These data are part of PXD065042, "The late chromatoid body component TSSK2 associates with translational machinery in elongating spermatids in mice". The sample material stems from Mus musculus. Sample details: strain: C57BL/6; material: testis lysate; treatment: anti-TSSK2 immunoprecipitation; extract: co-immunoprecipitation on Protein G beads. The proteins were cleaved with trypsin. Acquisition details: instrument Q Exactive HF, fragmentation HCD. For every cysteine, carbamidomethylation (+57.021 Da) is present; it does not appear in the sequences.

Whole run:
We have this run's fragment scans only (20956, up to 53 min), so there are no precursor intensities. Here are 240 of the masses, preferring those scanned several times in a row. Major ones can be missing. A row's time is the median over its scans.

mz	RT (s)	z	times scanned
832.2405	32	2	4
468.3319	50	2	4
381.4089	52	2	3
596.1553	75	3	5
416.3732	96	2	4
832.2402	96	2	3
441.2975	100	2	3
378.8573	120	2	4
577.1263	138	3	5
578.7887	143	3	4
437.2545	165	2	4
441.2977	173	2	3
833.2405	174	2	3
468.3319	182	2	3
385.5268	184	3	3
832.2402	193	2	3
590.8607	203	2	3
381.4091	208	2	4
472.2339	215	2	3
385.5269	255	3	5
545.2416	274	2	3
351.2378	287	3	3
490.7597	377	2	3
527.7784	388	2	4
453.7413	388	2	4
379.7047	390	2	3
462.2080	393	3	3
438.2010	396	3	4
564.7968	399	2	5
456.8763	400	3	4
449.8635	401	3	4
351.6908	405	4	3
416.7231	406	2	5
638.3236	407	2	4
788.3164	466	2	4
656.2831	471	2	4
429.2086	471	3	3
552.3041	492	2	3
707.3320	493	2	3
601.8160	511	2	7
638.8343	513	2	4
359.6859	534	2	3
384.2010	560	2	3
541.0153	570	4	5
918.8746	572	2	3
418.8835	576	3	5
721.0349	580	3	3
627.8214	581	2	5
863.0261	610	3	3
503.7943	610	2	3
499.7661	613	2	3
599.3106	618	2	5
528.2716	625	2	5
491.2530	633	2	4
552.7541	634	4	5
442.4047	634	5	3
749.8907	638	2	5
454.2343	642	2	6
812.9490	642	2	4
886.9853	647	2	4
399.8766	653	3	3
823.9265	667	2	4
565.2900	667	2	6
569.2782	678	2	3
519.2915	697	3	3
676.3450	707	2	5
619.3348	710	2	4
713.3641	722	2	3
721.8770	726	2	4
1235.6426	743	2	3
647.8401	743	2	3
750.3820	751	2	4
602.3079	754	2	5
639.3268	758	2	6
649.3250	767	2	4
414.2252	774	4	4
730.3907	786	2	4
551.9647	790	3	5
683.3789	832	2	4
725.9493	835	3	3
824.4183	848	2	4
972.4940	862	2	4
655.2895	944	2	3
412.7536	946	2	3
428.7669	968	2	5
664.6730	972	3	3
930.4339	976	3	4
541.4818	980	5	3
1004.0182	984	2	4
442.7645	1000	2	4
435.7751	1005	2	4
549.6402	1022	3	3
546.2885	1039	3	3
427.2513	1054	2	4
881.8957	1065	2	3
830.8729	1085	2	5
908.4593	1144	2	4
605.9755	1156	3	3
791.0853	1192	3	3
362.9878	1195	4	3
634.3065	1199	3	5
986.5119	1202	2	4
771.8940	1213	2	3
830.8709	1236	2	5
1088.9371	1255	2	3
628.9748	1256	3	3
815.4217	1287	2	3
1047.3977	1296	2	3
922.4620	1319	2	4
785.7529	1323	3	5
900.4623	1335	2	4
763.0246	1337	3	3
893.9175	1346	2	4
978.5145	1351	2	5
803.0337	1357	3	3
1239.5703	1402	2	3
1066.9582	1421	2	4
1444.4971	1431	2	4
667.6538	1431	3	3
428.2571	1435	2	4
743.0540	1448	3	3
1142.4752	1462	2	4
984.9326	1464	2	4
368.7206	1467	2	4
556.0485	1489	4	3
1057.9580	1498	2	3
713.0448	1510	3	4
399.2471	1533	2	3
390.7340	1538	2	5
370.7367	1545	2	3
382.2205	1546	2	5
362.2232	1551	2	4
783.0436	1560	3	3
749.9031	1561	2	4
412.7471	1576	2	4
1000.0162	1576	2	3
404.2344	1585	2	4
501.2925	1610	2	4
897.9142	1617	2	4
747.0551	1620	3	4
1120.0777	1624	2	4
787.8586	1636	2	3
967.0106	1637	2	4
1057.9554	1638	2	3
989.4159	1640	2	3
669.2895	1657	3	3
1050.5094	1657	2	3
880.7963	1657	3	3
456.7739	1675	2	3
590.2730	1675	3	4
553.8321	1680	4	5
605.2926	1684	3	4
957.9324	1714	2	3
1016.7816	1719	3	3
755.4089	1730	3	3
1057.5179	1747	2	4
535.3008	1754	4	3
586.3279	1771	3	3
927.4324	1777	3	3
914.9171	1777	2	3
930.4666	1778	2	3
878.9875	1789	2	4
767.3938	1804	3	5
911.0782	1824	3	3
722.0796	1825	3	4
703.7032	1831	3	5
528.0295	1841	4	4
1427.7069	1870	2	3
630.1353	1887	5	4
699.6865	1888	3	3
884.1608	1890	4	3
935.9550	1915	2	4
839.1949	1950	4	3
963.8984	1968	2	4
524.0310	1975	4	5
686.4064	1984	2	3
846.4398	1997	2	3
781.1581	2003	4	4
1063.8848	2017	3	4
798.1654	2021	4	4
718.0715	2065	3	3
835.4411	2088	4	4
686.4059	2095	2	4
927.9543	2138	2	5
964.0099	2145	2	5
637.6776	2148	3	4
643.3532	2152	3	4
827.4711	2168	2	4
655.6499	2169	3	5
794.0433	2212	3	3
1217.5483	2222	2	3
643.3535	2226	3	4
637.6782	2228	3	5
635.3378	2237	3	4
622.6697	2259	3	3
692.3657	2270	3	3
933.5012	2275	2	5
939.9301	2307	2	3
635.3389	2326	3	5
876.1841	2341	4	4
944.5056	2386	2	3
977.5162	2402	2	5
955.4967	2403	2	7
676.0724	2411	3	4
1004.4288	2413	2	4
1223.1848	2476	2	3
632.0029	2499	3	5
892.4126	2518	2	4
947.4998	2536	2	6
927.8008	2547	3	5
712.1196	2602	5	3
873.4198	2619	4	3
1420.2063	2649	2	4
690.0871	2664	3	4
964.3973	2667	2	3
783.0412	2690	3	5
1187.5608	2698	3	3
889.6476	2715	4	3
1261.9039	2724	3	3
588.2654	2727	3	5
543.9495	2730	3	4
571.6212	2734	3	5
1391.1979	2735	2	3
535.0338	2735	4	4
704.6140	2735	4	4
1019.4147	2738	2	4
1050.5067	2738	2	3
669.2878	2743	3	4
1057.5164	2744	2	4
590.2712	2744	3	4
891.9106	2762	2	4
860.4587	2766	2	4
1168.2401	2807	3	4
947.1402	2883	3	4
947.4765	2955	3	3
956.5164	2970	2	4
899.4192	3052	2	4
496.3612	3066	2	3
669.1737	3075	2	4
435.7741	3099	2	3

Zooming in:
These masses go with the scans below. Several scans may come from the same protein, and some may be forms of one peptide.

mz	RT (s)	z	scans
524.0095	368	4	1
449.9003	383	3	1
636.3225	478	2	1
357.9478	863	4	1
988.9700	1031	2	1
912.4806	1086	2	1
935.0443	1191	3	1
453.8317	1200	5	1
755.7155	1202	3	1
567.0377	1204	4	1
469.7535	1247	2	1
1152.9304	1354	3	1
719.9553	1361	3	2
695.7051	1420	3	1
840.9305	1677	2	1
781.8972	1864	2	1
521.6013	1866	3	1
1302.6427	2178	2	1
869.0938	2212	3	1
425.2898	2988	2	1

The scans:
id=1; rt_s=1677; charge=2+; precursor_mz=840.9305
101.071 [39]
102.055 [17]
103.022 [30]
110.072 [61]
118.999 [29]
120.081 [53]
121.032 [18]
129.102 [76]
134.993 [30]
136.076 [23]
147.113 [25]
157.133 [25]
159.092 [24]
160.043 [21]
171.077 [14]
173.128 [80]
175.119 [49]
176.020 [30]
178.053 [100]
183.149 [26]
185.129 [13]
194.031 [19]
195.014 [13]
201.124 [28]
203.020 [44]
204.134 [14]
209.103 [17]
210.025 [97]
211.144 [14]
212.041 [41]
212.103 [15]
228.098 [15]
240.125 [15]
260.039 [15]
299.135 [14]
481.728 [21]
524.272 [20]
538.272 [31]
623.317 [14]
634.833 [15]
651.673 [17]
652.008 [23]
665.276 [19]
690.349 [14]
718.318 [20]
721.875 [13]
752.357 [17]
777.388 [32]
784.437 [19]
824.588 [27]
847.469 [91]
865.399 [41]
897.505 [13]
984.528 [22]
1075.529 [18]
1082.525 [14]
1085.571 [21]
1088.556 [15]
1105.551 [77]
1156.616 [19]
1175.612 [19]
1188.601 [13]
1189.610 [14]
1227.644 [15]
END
Fragment matches: y1 +K at 147.113, y2 +G at 204.134, y7 at 784.437, y8 +L at 897.505, y10 +DY at 1175.612, y1-H2O at 129.102, b3-H2O at 228.098, H immonium at 110.072, F immonium at 120.081, Y immonium at 136.076
First choice: GTSFLDYLSDKHLGK (prob. 90%)
From: Bridge-like lipid transfer protein family member 3B (Bltp3b, A2RSJ4)
Likely also present: TVGADHHFPIIQGVSTEQGSAAATHPLFSLDR, charge 4, m/z 840.68; its peaks: y1 at 175.119, b2 at 201.124, y7 at 847.469, b8 at 865.399, y8 at 984.528, b10 at 1075.529, y9 at 1085.571, y10 at 1156.616, y11 at 1227.644

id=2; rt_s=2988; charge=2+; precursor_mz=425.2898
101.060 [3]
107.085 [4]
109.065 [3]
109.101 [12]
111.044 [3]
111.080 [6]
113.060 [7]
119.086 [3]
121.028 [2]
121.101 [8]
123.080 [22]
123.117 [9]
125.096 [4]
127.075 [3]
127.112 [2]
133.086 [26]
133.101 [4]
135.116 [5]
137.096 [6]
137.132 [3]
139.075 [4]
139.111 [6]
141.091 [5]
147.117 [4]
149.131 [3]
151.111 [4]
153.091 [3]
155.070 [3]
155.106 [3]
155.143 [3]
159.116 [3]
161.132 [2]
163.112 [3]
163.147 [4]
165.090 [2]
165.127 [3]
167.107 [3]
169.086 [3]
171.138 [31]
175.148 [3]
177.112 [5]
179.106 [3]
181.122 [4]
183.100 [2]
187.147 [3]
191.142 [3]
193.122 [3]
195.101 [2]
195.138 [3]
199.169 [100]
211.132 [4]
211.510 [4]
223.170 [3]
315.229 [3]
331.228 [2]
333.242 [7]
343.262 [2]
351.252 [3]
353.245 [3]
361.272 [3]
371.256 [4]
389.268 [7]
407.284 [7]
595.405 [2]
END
Fragment matches: nothing assigned
First choice: not identified

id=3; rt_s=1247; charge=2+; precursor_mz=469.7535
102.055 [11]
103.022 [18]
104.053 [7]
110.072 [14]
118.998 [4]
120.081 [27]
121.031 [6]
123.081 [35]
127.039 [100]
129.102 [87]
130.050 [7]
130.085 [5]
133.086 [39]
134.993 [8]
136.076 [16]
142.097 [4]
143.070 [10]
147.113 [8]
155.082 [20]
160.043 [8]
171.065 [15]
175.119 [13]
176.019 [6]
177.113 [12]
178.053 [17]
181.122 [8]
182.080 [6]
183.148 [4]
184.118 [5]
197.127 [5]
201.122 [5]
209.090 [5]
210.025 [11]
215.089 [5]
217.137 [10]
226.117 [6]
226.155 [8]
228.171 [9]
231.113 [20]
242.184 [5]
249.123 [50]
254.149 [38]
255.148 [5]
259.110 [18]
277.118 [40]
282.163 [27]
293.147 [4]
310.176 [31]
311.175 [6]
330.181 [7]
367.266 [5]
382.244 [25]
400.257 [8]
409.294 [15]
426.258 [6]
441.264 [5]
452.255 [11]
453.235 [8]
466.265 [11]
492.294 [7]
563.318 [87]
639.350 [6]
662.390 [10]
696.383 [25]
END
Fragment matches: y1 +Y at 182.080, y2 +K at 310.176, y4 +GV at 466.265, y5 +P at 563.318, y5 2+ at 282.163, y6 +V at 662.390, b2 +EF at 277.118, y2-NH3 at 293.147, b2-H2O at 259.110, a1 at 102.055, a2 at 249.123, internal VPG at 254.149, internal PGVK at 382.244, F immonium at 120.081, Y immonium at 136.076
First choice: EFVPGVKY (prob. 98%)
From: Polyadenylate-binding protein-interacting protein 2 (Paip2, Q9D6V8) (or a close relative)

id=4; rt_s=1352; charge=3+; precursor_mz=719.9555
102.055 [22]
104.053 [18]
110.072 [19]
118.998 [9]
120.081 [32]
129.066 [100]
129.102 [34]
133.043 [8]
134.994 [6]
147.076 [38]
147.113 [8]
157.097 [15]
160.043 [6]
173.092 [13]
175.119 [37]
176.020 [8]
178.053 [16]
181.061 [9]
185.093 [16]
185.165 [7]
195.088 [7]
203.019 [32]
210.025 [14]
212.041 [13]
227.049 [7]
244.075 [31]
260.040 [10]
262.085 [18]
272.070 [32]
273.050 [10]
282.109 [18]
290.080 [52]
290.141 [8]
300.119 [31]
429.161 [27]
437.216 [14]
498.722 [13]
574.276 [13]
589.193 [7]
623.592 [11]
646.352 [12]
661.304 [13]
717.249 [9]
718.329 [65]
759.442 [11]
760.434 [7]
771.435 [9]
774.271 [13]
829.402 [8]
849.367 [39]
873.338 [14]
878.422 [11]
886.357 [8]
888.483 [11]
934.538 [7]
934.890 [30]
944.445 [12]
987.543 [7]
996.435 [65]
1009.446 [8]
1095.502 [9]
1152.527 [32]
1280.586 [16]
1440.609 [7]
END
Fragment matches: y1 +R at 175.119, y3 +FD at 437.216, y4 +H at 574.276, y5 +S at 661.304, y6 +G at 718.329, y7 +M at 849.367, y8 +F at 996.435, y8 2+ at 498.722, y9 +V at 1095.502, y10 +G at 1152.527, y12 +GA at 1280.586, y13 +C at 1440.609, y16 2+ +SDE at 886.357, y17 2+ +P at 934.890, y17 3+ at 623.592, b2 +EC at 290.080, b5 +PSD at 589.193, b2-H2O at 272.070, a1 at 102.055, a2 at 262.085, internal GA at 129.066, internal GV-CO at 129.102, internal GV at 157.097, internal PS at 185.093, internal PSD-H2O at 282.109, internal PSD at 300.119, internal PSDE at 429.161, M immonium at 104.053, H immonium at 110.072, F immonium at 120.081, C(cam) immonium at 133.043
First choice: ECPSDECGAGVFMGSHFDR (prob. 99%)
From: Ubiquitin-ribosomal protein eS31 fusion protein (Rps27a, P62983)

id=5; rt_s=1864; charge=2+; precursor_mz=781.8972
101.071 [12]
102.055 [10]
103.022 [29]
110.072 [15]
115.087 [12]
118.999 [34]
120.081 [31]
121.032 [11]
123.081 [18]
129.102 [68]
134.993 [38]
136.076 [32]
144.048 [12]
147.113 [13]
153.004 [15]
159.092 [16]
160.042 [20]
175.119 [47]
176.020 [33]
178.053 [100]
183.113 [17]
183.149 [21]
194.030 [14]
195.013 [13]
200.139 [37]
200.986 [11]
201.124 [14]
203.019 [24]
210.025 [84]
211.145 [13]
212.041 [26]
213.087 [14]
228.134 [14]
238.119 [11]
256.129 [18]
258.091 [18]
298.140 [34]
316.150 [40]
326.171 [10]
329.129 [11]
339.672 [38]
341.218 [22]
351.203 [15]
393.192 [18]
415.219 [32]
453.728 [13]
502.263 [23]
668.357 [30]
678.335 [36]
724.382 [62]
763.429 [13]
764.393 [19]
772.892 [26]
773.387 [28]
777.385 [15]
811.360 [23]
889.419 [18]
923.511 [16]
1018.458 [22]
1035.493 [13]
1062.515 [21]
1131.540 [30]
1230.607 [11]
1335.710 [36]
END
Fragment matches: y1 +R at 175.119, y3 +MS at 393.192, y5 +RE at 678.335, y7 2+ +LD at 453.728, y8 +E at 1035.493, y12 2+ at 724.382, b3 +DSI at 316.150, b4 +V at 415.219, y7-NH3 at 889.419, y8-NH3 at 1018.458, y9-NH3 at 1131.540, y10-NH3 at 1230.607, b3-H2O at 298.140, precursor-H2O 2+ at 772.892, precursor-NH3 2+ at 773.387, E immonium at 102.055
First choice: DSIVLELDREMSR (prob. 99%)
From: Coatomer subunit epsilon (Cope, O89079)

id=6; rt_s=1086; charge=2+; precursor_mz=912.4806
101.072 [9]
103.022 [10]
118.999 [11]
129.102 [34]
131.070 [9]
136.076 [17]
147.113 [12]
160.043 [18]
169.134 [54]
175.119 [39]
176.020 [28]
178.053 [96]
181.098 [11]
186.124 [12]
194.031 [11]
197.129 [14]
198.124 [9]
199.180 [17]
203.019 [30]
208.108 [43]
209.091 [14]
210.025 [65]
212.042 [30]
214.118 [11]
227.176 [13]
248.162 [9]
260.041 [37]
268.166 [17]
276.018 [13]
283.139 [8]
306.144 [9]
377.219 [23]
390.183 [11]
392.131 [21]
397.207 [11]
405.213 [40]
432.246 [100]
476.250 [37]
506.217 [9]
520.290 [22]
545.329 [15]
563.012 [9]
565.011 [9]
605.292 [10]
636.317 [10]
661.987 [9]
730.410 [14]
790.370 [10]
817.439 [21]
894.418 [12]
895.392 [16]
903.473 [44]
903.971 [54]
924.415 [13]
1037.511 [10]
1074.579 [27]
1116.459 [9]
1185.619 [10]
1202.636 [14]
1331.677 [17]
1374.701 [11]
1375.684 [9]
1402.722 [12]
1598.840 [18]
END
Fragment matches: y1 +K at 147.113, y2 +T at 248.162, y4 +PS at 432.246, y5 +L at 545.329, y7 +GQ at 730.410, y8 +S at 817.439, y11 +GSL at 1074.579, y12 +Q at 1202.636, y13 +E at 1331.677, y14 +A at 1402.722, y16 +PV at 1598.840, y1-H2O at 129.102, y12-NH3 at 1185.619, b2-H2O at 208.108, b2-NH3 at 209.091, b3-NH3 at 306.144, b4-NH3 at 405.213, b5-NH3 at 476.250, b6-NH3 at 605.292, b8-NH3 at 790.370, b14-H2O at 1374.701, b14-NH3 at 1375.684, a1 at 101.072, a2 at 198.124, precursor-H2O 2+ at 903.473, precursor-NH3 2+ at 903.971, internal PV-CO at 169.134, internal PV at 197.129, internal PVA at 268.166, internal PVAE at 397.207
First choice: QPPVAEQGSLSGQLPSTK (prob. 99%)
From: Actin-like 11 (Actl11, Q9D5V1)

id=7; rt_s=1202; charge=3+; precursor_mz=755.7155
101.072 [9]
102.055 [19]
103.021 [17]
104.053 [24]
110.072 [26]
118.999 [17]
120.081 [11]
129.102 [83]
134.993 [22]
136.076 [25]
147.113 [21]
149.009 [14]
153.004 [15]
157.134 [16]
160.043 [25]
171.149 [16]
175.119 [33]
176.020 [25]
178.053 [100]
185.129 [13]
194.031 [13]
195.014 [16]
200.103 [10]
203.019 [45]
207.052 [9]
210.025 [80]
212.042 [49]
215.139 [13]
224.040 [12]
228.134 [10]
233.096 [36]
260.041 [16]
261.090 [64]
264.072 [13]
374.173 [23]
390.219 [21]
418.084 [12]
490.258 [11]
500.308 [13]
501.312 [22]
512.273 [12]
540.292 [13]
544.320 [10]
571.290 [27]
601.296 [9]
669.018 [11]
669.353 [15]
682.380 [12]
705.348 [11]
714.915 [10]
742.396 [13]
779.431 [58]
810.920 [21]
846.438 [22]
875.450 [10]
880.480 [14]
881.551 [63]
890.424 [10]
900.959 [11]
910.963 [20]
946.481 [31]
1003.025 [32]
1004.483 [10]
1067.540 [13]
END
Fragment matches: y1 +R at 175.119, y12 2+ at 742.396, y13 2+ +H at 810.920, y14 2+ +A at 846.438, y15 2+ +E at 910.963, y16 2+ +A at 946.481, y17 2+ +L at 1003.025, y17 3+ at 669.018, y18 2+ +E at 1067.540, b2 +ME at 261.090, b3 +L at 374.173, a2 at 233.096, Q immonium at 101.072, E immonium at 102.055, M immonium at 104.053, H immonium at 110.072, y17 3+ isotope at 669.353
First choice: MELAEAHSARDELLHQMKR (prob. 90%)
From: Bridge-like lipid transfer protein family member 3B (Bltp3b, A2RSJ4)

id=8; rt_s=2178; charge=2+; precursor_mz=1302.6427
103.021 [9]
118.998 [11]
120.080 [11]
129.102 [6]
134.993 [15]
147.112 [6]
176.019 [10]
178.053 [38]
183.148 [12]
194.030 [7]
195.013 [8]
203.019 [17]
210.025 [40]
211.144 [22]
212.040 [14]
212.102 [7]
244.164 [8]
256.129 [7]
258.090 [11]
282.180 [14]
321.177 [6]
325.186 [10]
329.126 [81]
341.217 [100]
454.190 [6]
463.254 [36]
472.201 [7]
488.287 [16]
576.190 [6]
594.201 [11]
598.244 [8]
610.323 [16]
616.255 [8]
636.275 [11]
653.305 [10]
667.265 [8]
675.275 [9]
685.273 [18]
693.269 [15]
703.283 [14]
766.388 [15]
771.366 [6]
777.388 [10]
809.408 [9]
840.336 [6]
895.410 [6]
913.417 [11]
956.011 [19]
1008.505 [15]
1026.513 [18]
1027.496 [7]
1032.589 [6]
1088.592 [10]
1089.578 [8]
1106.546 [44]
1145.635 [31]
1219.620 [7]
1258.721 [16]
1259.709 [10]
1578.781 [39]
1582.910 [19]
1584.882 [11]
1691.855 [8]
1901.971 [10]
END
Fragment matches: y1 +K at 147.112, y3 +SS at 321.177, y8 at 809.408, y11 +PAE at 1106.546, y12 +L at 1219.620, y15 +PDF at 1578.781, y16 +L at 1691.855, y18 +PL at 1901.971, b3 +SPA at 256.129, b5 +SE at 472.201, b7 +SG at 616.255, b8 +S at 703.283, b10 +PL at 913.417, b11 +L at 1026.513, y1-H2O at 129.102, b5-H2O at 454.190, b7-H2O at 598.244, b8-H2O at 685.273, b10-H2O at 895.410, b11-H2O at 1008.505, internal LPA at 282.180, F immonium at 120.080
First choice: SPASESGSPLLPDFLPAENGGFLSSK (prob. 90%)
From: Bridge-like lipid transfer protein family member 3B (Bltp3b, A2RSJ4)

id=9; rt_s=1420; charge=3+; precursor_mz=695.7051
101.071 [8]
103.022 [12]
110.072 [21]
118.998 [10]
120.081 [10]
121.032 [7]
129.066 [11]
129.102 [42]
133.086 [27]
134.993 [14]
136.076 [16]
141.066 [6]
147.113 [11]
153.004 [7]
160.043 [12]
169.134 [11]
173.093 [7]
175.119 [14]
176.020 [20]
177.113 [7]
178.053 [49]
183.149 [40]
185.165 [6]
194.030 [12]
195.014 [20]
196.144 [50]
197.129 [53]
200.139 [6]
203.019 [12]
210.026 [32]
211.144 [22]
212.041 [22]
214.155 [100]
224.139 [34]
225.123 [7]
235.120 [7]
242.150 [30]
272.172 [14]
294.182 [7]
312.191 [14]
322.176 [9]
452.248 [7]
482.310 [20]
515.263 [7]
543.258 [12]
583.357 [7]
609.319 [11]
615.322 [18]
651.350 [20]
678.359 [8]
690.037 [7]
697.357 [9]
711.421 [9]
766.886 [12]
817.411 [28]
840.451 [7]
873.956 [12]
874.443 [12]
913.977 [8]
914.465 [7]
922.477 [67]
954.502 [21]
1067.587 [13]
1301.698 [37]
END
Fragment matches: y1 +R at 175.119, y2 +P at 272.172, y4 +PL at 482.310, y5 +T at 583.357, y6 +Q at 711.421, y7 +E at 840.451, y8 +N at 954.502, y9 +L at 1067.587, y11 +PH at 1301.698, y11 2+ at 651.350, y13 2+ +CA at 766.886, y14 2+ +T at 817.411, y15 2+ +L at 873.956, y16 2+ +P at 922.477, y16 3+ at 615.322, b2 +QL at 242.150, y12-NH3 2+ at 678.359, b2-H2O at 224.139, b2-NH3 at 225.123, b3-NH3 at 322.176, a1 at 101.071, a2 at 214.155, internal LP-CO at 183.149, internal LP at 211.144, internal PH at 235.120, internal PLT-H2O at 294.182, internal PLT at 312.191, internal PLTCA at 543.258, H immonium at 110.072
First choice: QLPLTCAPHLNEQTPLPR (prob. 99%)
From: Actin-like 11 (Actl11, Q9D5V1)

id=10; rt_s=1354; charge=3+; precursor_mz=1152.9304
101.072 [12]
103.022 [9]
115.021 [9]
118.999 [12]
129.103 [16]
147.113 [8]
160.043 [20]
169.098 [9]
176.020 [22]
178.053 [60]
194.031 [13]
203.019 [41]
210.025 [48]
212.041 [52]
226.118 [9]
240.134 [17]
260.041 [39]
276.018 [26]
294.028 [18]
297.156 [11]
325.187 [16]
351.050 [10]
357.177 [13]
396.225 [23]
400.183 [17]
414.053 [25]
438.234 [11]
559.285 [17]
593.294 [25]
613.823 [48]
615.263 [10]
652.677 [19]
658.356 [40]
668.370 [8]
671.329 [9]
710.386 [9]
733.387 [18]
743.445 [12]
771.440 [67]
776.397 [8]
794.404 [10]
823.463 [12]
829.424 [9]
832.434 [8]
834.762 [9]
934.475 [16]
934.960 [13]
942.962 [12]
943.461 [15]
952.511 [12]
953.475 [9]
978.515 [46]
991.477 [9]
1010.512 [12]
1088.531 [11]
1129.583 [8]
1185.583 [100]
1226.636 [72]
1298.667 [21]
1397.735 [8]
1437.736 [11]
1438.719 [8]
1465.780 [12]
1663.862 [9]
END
Fragment matches: y1 +K at 147.113, y10 at 1129.583, y11 +P at 1226.636, y11 2+ at 613.823, y14 +PAA at 1465.780, y14 2+ at 733.387, y16 +PT at 1663.862, y16 2+ at 832.434, y20 2+ at 1010.512, b4 at 400.183, b9 at 953.475, b14 at 1437.736, y1-H2O at 129.103, Q immonium at 101.072
First choice: SQPSSQPLQSGQVLPSATPTPAAPPTSQQELQAK (prob. 90%)
From: Nuclear receptor coactivator 5 (Ncoa5, Q91W39)

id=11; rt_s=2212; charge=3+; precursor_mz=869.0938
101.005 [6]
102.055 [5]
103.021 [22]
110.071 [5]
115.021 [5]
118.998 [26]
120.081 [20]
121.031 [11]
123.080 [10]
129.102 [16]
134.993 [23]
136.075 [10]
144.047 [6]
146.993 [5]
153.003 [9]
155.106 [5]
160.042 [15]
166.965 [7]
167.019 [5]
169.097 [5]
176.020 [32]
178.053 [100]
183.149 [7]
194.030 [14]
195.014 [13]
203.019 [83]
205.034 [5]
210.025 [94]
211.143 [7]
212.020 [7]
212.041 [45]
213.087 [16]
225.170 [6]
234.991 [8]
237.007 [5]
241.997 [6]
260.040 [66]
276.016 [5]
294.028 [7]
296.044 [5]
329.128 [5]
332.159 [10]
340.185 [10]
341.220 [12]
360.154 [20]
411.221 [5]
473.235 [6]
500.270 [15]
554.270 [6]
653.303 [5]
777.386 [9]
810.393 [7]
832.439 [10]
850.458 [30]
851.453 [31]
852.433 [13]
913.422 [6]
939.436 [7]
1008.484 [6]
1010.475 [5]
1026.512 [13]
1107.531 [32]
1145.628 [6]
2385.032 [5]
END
Fragment matches: nothing assigned
First choice: no reliable match

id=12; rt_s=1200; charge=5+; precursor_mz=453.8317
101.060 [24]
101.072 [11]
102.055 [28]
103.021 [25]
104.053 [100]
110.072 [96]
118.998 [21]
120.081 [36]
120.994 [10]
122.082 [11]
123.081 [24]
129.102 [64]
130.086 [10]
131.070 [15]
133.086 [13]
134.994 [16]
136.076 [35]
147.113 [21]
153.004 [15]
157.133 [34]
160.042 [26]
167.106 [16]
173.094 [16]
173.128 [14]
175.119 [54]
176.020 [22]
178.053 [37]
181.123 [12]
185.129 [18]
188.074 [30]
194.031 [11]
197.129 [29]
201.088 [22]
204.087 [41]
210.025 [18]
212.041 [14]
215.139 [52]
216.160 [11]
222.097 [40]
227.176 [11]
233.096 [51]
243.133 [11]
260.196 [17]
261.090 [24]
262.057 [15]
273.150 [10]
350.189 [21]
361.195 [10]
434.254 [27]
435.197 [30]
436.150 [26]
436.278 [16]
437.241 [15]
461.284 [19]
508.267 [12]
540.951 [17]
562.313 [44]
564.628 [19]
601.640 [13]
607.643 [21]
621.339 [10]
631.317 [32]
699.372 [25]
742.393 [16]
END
The same neutral mass as scan 7, at another charge and at about the same time. Recurring here: scan 7's b2, y1 and y12 2+.
Fragment matches: y1 +R at 175.119, y3 +MK at 434.254, y4 +Q at 562.313, y5 +H at 699.372, y5 2+ at 350.189, y12 2+ at 742.393, y13 3+ +H at 540.951, y14 3+ +A at 564.628, y15 3+ +E at 607.643, y16 3+ +A at 631.317, b2 +ME at 261.090, b8 2+ at 435.197, y4-NH3 2+ at 273.150, a2 at 233.096, Q immonium at 101.072, E immonium at 102.055, M immonium at 104.053, H immonium at 110.072
First choice: MELAEAHSARDELLHQMKR (prob. 99%)
From: Bridge-like lipid transfer protein family member 3B (Bltp3b, A2RSJ4)

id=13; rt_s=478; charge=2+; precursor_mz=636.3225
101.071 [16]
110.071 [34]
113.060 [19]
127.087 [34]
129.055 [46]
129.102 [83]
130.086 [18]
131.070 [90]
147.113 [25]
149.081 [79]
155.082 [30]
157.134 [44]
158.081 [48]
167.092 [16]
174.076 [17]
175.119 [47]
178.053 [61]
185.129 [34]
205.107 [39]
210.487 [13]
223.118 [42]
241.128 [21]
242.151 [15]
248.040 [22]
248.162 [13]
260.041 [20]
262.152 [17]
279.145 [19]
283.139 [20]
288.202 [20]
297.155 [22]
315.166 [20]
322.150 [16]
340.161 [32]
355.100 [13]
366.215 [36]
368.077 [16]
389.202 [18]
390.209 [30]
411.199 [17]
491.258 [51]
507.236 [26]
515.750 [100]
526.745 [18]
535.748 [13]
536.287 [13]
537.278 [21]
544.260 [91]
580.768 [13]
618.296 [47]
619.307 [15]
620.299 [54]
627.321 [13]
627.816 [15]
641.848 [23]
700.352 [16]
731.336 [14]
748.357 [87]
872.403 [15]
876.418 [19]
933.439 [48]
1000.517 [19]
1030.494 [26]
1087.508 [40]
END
Fragment matches: y1 +R at 175.119, y3 +SQ at 390.209, y4 +T at 491.258, y5 +E at 620.299, y6 +Q at 748.357, y7 +Q at 876.418, y8 +G at 933.439, y9 +P at 1030.494, y9 2+ at 515.750, y10 +G at 1087.508, y10 2+ at 544.260, b2 +LA at 185.129, b3 +G at 242.151, y6-NH3 at 731.336, y9-NH3 2+ at 507.236, y10-NH3 2+ at 535.748, a2 at 157.134, precursor-H2O 2+ at 627.321, internal PGQ at 283.139, internal GPGQ at 340.161, internal PGQQ at 411.199, Q immonium at 101.071
First choice: LAGPGQQETSQR (prob. 99%)
From: Unconventional myosin-IXa (Myo9a, Q8C170)

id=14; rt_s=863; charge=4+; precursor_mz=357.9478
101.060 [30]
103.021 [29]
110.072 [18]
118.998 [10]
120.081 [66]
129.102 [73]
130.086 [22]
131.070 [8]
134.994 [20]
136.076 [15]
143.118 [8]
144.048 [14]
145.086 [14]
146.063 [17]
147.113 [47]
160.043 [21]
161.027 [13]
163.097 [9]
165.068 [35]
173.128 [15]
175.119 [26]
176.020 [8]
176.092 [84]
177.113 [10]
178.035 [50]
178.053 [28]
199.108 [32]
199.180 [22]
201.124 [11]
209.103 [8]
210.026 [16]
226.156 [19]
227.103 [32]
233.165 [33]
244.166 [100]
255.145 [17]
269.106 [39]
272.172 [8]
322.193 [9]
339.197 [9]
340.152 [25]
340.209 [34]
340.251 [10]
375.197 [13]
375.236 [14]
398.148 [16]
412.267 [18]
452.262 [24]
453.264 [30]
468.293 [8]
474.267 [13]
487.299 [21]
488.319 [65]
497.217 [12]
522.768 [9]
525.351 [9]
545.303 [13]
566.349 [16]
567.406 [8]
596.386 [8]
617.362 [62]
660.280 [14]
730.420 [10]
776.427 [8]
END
Fragment matches: y1 +K at 147.113, y2 +P at 244.166, b2 +MH at 269.106, b3 +E at 398.148, b4 +V at 497.217, b5 +Y at 660.280, y1-H2O at 129.102, y1-NH3 at 130.086, y2-H2O at 226.156, H immonium at 110.072, Y immonium at 136.076
First choice: MHEVYKGNIIPK (prob. 99%)
From: Bridge-like lipid transfer protein family member 3B (Bltp3b, A2RSJ4)

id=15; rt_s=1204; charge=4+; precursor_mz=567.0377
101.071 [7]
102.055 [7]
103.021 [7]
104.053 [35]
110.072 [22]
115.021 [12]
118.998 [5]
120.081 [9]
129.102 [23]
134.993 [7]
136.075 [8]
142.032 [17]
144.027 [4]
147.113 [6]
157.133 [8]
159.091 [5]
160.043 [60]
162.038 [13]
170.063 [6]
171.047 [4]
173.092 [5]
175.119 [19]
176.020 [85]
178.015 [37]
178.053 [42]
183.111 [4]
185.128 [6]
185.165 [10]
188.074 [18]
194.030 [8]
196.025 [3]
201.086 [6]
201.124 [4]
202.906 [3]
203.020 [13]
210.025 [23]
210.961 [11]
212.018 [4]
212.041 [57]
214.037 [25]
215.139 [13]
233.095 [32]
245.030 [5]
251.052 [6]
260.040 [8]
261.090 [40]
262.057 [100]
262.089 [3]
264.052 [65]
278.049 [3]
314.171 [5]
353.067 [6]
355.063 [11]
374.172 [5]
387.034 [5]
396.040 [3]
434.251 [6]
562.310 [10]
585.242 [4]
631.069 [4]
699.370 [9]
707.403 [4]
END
Same neutral mass as scan 12, at another charge and at about the same time. The peaks in common include scan 12's b2, y1, y3, y4 and y5.
Fragment matches: y1 +R at 175.119, y3 +MK at 434.251, y4 +Q at 562.310, y5 +H at 699.370, b2 +ME at 261.090, b3 +L at 374.172, a2 at 233.095, Q immonium at 101.071, E immonium at 102.055, M immonium at 104.053, H immonium at 110.072
First choice: MELAEAHSARDELLHQMKR (prob. 90%)
From: Bridge-like lipid transfer protein family member 3B (Bltp3b, A2RSJ4)

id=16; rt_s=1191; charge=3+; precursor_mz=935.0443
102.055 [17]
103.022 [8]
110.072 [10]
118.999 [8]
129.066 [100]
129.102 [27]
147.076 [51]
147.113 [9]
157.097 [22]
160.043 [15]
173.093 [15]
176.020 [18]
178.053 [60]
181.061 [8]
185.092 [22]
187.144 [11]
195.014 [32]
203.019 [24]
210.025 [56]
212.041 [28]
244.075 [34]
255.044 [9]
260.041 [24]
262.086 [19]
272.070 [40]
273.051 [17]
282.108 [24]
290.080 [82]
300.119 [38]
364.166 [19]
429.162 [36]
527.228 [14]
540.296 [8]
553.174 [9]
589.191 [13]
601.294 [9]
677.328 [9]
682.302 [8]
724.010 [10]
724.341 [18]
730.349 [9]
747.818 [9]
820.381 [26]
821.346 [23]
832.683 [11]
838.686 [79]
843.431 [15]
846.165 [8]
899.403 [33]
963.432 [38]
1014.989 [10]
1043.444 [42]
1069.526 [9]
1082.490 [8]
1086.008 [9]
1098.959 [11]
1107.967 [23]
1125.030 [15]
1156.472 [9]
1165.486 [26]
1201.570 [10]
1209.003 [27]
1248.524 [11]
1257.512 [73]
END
Against scan 4, this peptide measures about 645.27 Da heavier. Recurring here: that scan's b2 and b5. Shifted by that mass, divided by the ion's charge: scan 4's y1 to 820.381 (y6 here), y3 to 1082.490 (y8 here), y16 2+ to 1209.003 (y21 2+ here), y17 2+ to 1257.512 (y22 2+ here), y17 3+ to 838.686 (y22 3+ here).
Fragment matches: y1 +K at 147.113, y3 +CG at 364.166, y4 +Y at 527.228, y6 +RH at 820.381, y8 +FD at 1082.490, y11 2+ +GSH at 682.302, y12 2+ +M at 747.818, y15 2+ +GVF at 899.403, y17 2+ +GA at 963.432, y18 2+ +C at 1043.444, y19 2+ +E at 1107.967, y20 2+ +D at 1165.486, y21 2+ +S at 1209.003, y22 2+ +P at 1257.512, y22 3+ at 838.686, b2 +EC at 290.080, b5 +PSD at 589.191, y1-H2O at 129.102, y19-H2O 2+ at 1098.959, y20-H2O 2+ at 1156.472, y22-H2O 2+ at 1248.524, b2-H2O at 272.070, a1 at 102.055, a2 at 262.086, internal PSD-H2O at 282.108, internal PSD at 300.119, internal PSDE at 429.162, H immonium at 110.072
First choice: ECPSDECGAGVFMGSHFDRHYCGK (prob. 99%)
From: Ubiquitin-ribosomal protein eS31 fusion protein (Rps27a, P62983)

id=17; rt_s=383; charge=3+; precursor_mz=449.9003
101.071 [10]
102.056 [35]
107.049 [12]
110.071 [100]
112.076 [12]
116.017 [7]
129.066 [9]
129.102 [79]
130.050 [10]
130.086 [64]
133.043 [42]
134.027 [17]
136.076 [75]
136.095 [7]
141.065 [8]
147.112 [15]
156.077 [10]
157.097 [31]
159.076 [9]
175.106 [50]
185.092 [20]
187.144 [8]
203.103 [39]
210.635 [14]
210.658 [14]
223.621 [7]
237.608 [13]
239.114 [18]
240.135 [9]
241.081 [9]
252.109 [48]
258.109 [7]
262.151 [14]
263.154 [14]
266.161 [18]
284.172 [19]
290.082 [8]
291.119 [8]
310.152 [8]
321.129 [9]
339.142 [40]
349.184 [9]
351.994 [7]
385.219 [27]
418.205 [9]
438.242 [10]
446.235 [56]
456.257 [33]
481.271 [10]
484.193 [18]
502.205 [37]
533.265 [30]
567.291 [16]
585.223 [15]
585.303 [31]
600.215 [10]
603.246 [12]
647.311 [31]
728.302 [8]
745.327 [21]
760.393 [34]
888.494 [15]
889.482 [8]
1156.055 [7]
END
Fragment matches: y2 +SR at 262.151, y3 +S at 349.184, y4 +P at 446.235, y4 2+ at 223.621, y5 +S at 533.265, y6 +N at 647.311, y7 +L at 760.393, y8 +K at 888.494, b2 +TT at 203.103, b2-H2O at 185.092, a2 at 175.106, Q immonium at 101.071, E immonium at 102.056
First choice: TTEQKLNSPSSR (prob. 99%)
From: DNA ligase 3 (Lig3, P97386)
Likely also present: HNSYTCEATHK, charge 3, m/z 449.86; its peaks: y1 at 147.112, b2 at 252.109, y2 at 284.172, b3 at 339.142, y3 at 385.219, y4 at 456.257, b4 at 502.205, y5 at 585.303, y6 at 745.327

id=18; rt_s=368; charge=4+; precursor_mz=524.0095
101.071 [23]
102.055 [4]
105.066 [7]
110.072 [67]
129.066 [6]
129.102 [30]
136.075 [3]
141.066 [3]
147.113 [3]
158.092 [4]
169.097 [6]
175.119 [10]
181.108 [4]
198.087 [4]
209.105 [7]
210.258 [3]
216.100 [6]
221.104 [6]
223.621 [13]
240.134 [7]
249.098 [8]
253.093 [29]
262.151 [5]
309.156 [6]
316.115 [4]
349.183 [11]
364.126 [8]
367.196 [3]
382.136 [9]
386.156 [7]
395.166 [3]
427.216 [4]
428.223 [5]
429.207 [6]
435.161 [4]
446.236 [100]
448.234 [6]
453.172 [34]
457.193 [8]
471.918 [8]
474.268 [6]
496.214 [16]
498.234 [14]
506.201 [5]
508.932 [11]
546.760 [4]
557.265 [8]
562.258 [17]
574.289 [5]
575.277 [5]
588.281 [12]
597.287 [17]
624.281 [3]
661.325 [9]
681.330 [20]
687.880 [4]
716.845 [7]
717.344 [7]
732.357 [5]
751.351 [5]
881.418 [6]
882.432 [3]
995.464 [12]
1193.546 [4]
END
Fragment matches: y1 +R at 175.119, y2 +S at 262.151, y3 +S at 349.183, y4 +P at 446.236, y4 2+ at 223.621, y5 +Q at 574.289, y6 +S at 661.325, y7 +A at 732.357, b2 +GA at 129.066, b3 +S at 216.100, b9 at 881.418, b10 +N at 995.464, b10 2+ at 498.234, b11 2+ +P at 546.760, b12 2+ +T at 597.287, b14 2+ +PA at 681.330, b15 2+ +A at 716.845, y1-NH3 at 158.092, y4-H2O at 428.223, y4-NH3 at 429.207, y5-NH3 at 557.265, y9-H2O at 882.432, b3-H2O at 198.087, b12-H2O 2+ at 588.281, b16-H2O 2+ at 751.351, a2 at 101.071, internal PA at 169.097, internal PAA at 240.134, internal PTPA at 367.196, H immonium at 110.072, b15 2+ isotope at 717.344
First choice: GASSRPTSHNPTPAASQPSSR (prob. 99%)
From: Alpha-N-acetylgalactosaminide alpha-2,6-sialyltransferase 2 (St6galnac2, C0J8I2)

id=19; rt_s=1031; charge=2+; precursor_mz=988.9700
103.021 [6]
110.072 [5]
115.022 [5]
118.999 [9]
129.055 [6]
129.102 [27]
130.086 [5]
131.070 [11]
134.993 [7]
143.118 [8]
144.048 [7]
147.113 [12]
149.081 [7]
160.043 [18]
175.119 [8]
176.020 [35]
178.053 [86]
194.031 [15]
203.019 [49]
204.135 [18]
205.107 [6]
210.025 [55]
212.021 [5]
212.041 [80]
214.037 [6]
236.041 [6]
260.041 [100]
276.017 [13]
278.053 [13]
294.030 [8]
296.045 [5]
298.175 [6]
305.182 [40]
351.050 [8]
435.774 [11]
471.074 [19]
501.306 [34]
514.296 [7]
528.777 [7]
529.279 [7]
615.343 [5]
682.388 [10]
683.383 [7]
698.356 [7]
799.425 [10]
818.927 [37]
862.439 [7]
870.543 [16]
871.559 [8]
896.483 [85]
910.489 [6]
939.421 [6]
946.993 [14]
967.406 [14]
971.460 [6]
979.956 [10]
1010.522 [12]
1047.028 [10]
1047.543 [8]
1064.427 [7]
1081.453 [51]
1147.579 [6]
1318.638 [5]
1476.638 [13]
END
Fragment matches: y1 +K at 147.113, y2 +G at 204.135, y3 +T at 305.182, y5 +PV at 501.306, y6 +N at 615.343, y8 +PS at 799.425, y9 +P at 896.483, y10 +N at 1010.522, y11 +H at 1147.579, y13 +GN at 1318.638, b9 at 967.406, b10 +N at 1081.453, b14 at 1476.638, y1-H2O at 129.102, y1-NH3 at 130.086, b10-NH3 at 1064.427, a9 at 939.421, precursor-H2O 2+ at 979.956, internal PVT at 298.175, H immonium at 110.072
First choice: LSLDDDGNHNPPSNPVTGK (prob. 99%)
From: Bridge-like lipid transfer protein family member 3B (Bltp3b, A2RSJ4)

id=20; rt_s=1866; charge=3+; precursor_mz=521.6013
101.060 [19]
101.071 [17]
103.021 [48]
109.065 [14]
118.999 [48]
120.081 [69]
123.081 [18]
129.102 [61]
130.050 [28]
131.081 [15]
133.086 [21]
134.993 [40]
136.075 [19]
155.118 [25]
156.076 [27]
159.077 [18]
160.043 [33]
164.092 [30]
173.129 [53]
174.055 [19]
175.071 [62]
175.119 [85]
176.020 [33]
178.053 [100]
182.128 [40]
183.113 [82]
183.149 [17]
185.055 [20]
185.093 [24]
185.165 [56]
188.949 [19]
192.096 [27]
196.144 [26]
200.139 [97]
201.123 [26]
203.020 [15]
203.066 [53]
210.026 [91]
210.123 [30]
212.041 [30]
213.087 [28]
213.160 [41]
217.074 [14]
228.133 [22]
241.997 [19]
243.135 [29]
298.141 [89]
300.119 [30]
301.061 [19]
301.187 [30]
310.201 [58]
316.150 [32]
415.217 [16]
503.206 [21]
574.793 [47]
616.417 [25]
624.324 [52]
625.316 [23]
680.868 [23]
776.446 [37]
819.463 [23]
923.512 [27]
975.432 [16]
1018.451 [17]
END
Same neutral mass as scan 5, at another charge and at about the same time. Recurring here: scan 5's b3, b4 and y1.
Fragment matches: y1 +R at 175.119, y9 2+ at 574.793, y10 2+ +V at 624.324, y11 2+ +I at 680.868, b2 +DS at 203.066, b3 +I at 316.150, b4 +V at 415.217, b2-H2O at 185.055, b3-H2O at 298.141, a2 at 175.071
First choice: DSIVLELDREMSR (prob. 90%)
From: Coatomer subunit epsilon (Cope, O89079)

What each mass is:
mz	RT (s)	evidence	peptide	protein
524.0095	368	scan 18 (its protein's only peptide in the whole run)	GASSRPTSHNPTPAASQPSSR	St6galnac2 (rests on one peptide)
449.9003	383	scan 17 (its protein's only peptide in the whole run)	TTEQKLNSPSSR	Lig3 (rests on one peptide)
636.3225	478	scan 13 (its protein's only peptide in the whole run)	LAGPGQQETSQR	Myo9a (rests on one peptide)
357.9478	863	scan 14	MHEVYKGNIIPK	Bltp3b
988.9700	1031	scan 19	LSLDDDGNHNPPSNPVTGK	Bltp3b
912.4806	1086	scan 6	QPPVAEQGSLSGQLPSTK	Actl11
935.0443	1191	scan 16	ECPSDECGAGVFMGSHFDRHYCGK	Rps27a
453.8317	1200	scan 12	MELAEAHSARDELLHQMKR	Bltp3b
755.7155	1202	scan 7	MELAEAHSARDELLHQMKR	Bltp3b
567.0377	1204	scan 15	MELAEAHSARDELLHQMKR	Bltp3b
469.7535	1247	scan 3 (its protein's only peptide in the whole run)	EFVPGVKY	Paip2 (or a close relative) (rests on one peptide)
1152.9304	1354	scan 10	SQPSSQPLQSGQVLPSATPTPAAPPTSQQELQAK	Ncoa5
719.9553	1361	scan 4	ECPSDECGAGVFMGSHFDR	Rps27a
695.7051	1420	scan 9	QLPLTCAPHLNEQTPLPR	Actl11
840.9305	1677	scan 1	GTSFLDYLSDKHLGK	Bltp3b
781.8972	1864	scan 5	DSIVLELDREMSR	Cope
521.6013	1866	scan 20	DSIVLELDREMSR	Cope
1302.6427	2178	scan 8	SPASESGSPLLPDFLPAENGGFLSSK	Bltp3b
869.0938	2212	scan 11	unknown	-
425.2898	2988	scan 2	unknown	-

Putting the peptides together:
- Scans 1, 7, 8, 12, 14, 15 and 19: 5 peptides of Bridge-like lipid transfer protein family member 3B (Bltp3b, A2RSJ4). These scans cover residues 668-679, 883-908, 959-973, 1019-1037 and 1436-1454 of its 1457 residues.
- Scans 4 and 16: 2 peptides of Ubiquitin-ribosomal protein eS31 fusion protein (Rps27a, P62983). These scans cover residues 120-143 of its 156 residues.
- Scans 6 and 9: 2 peptides of Actin-like 11 (Actl11, Q9D5V1). These scans cover residues 654-689 of its 1207 residues.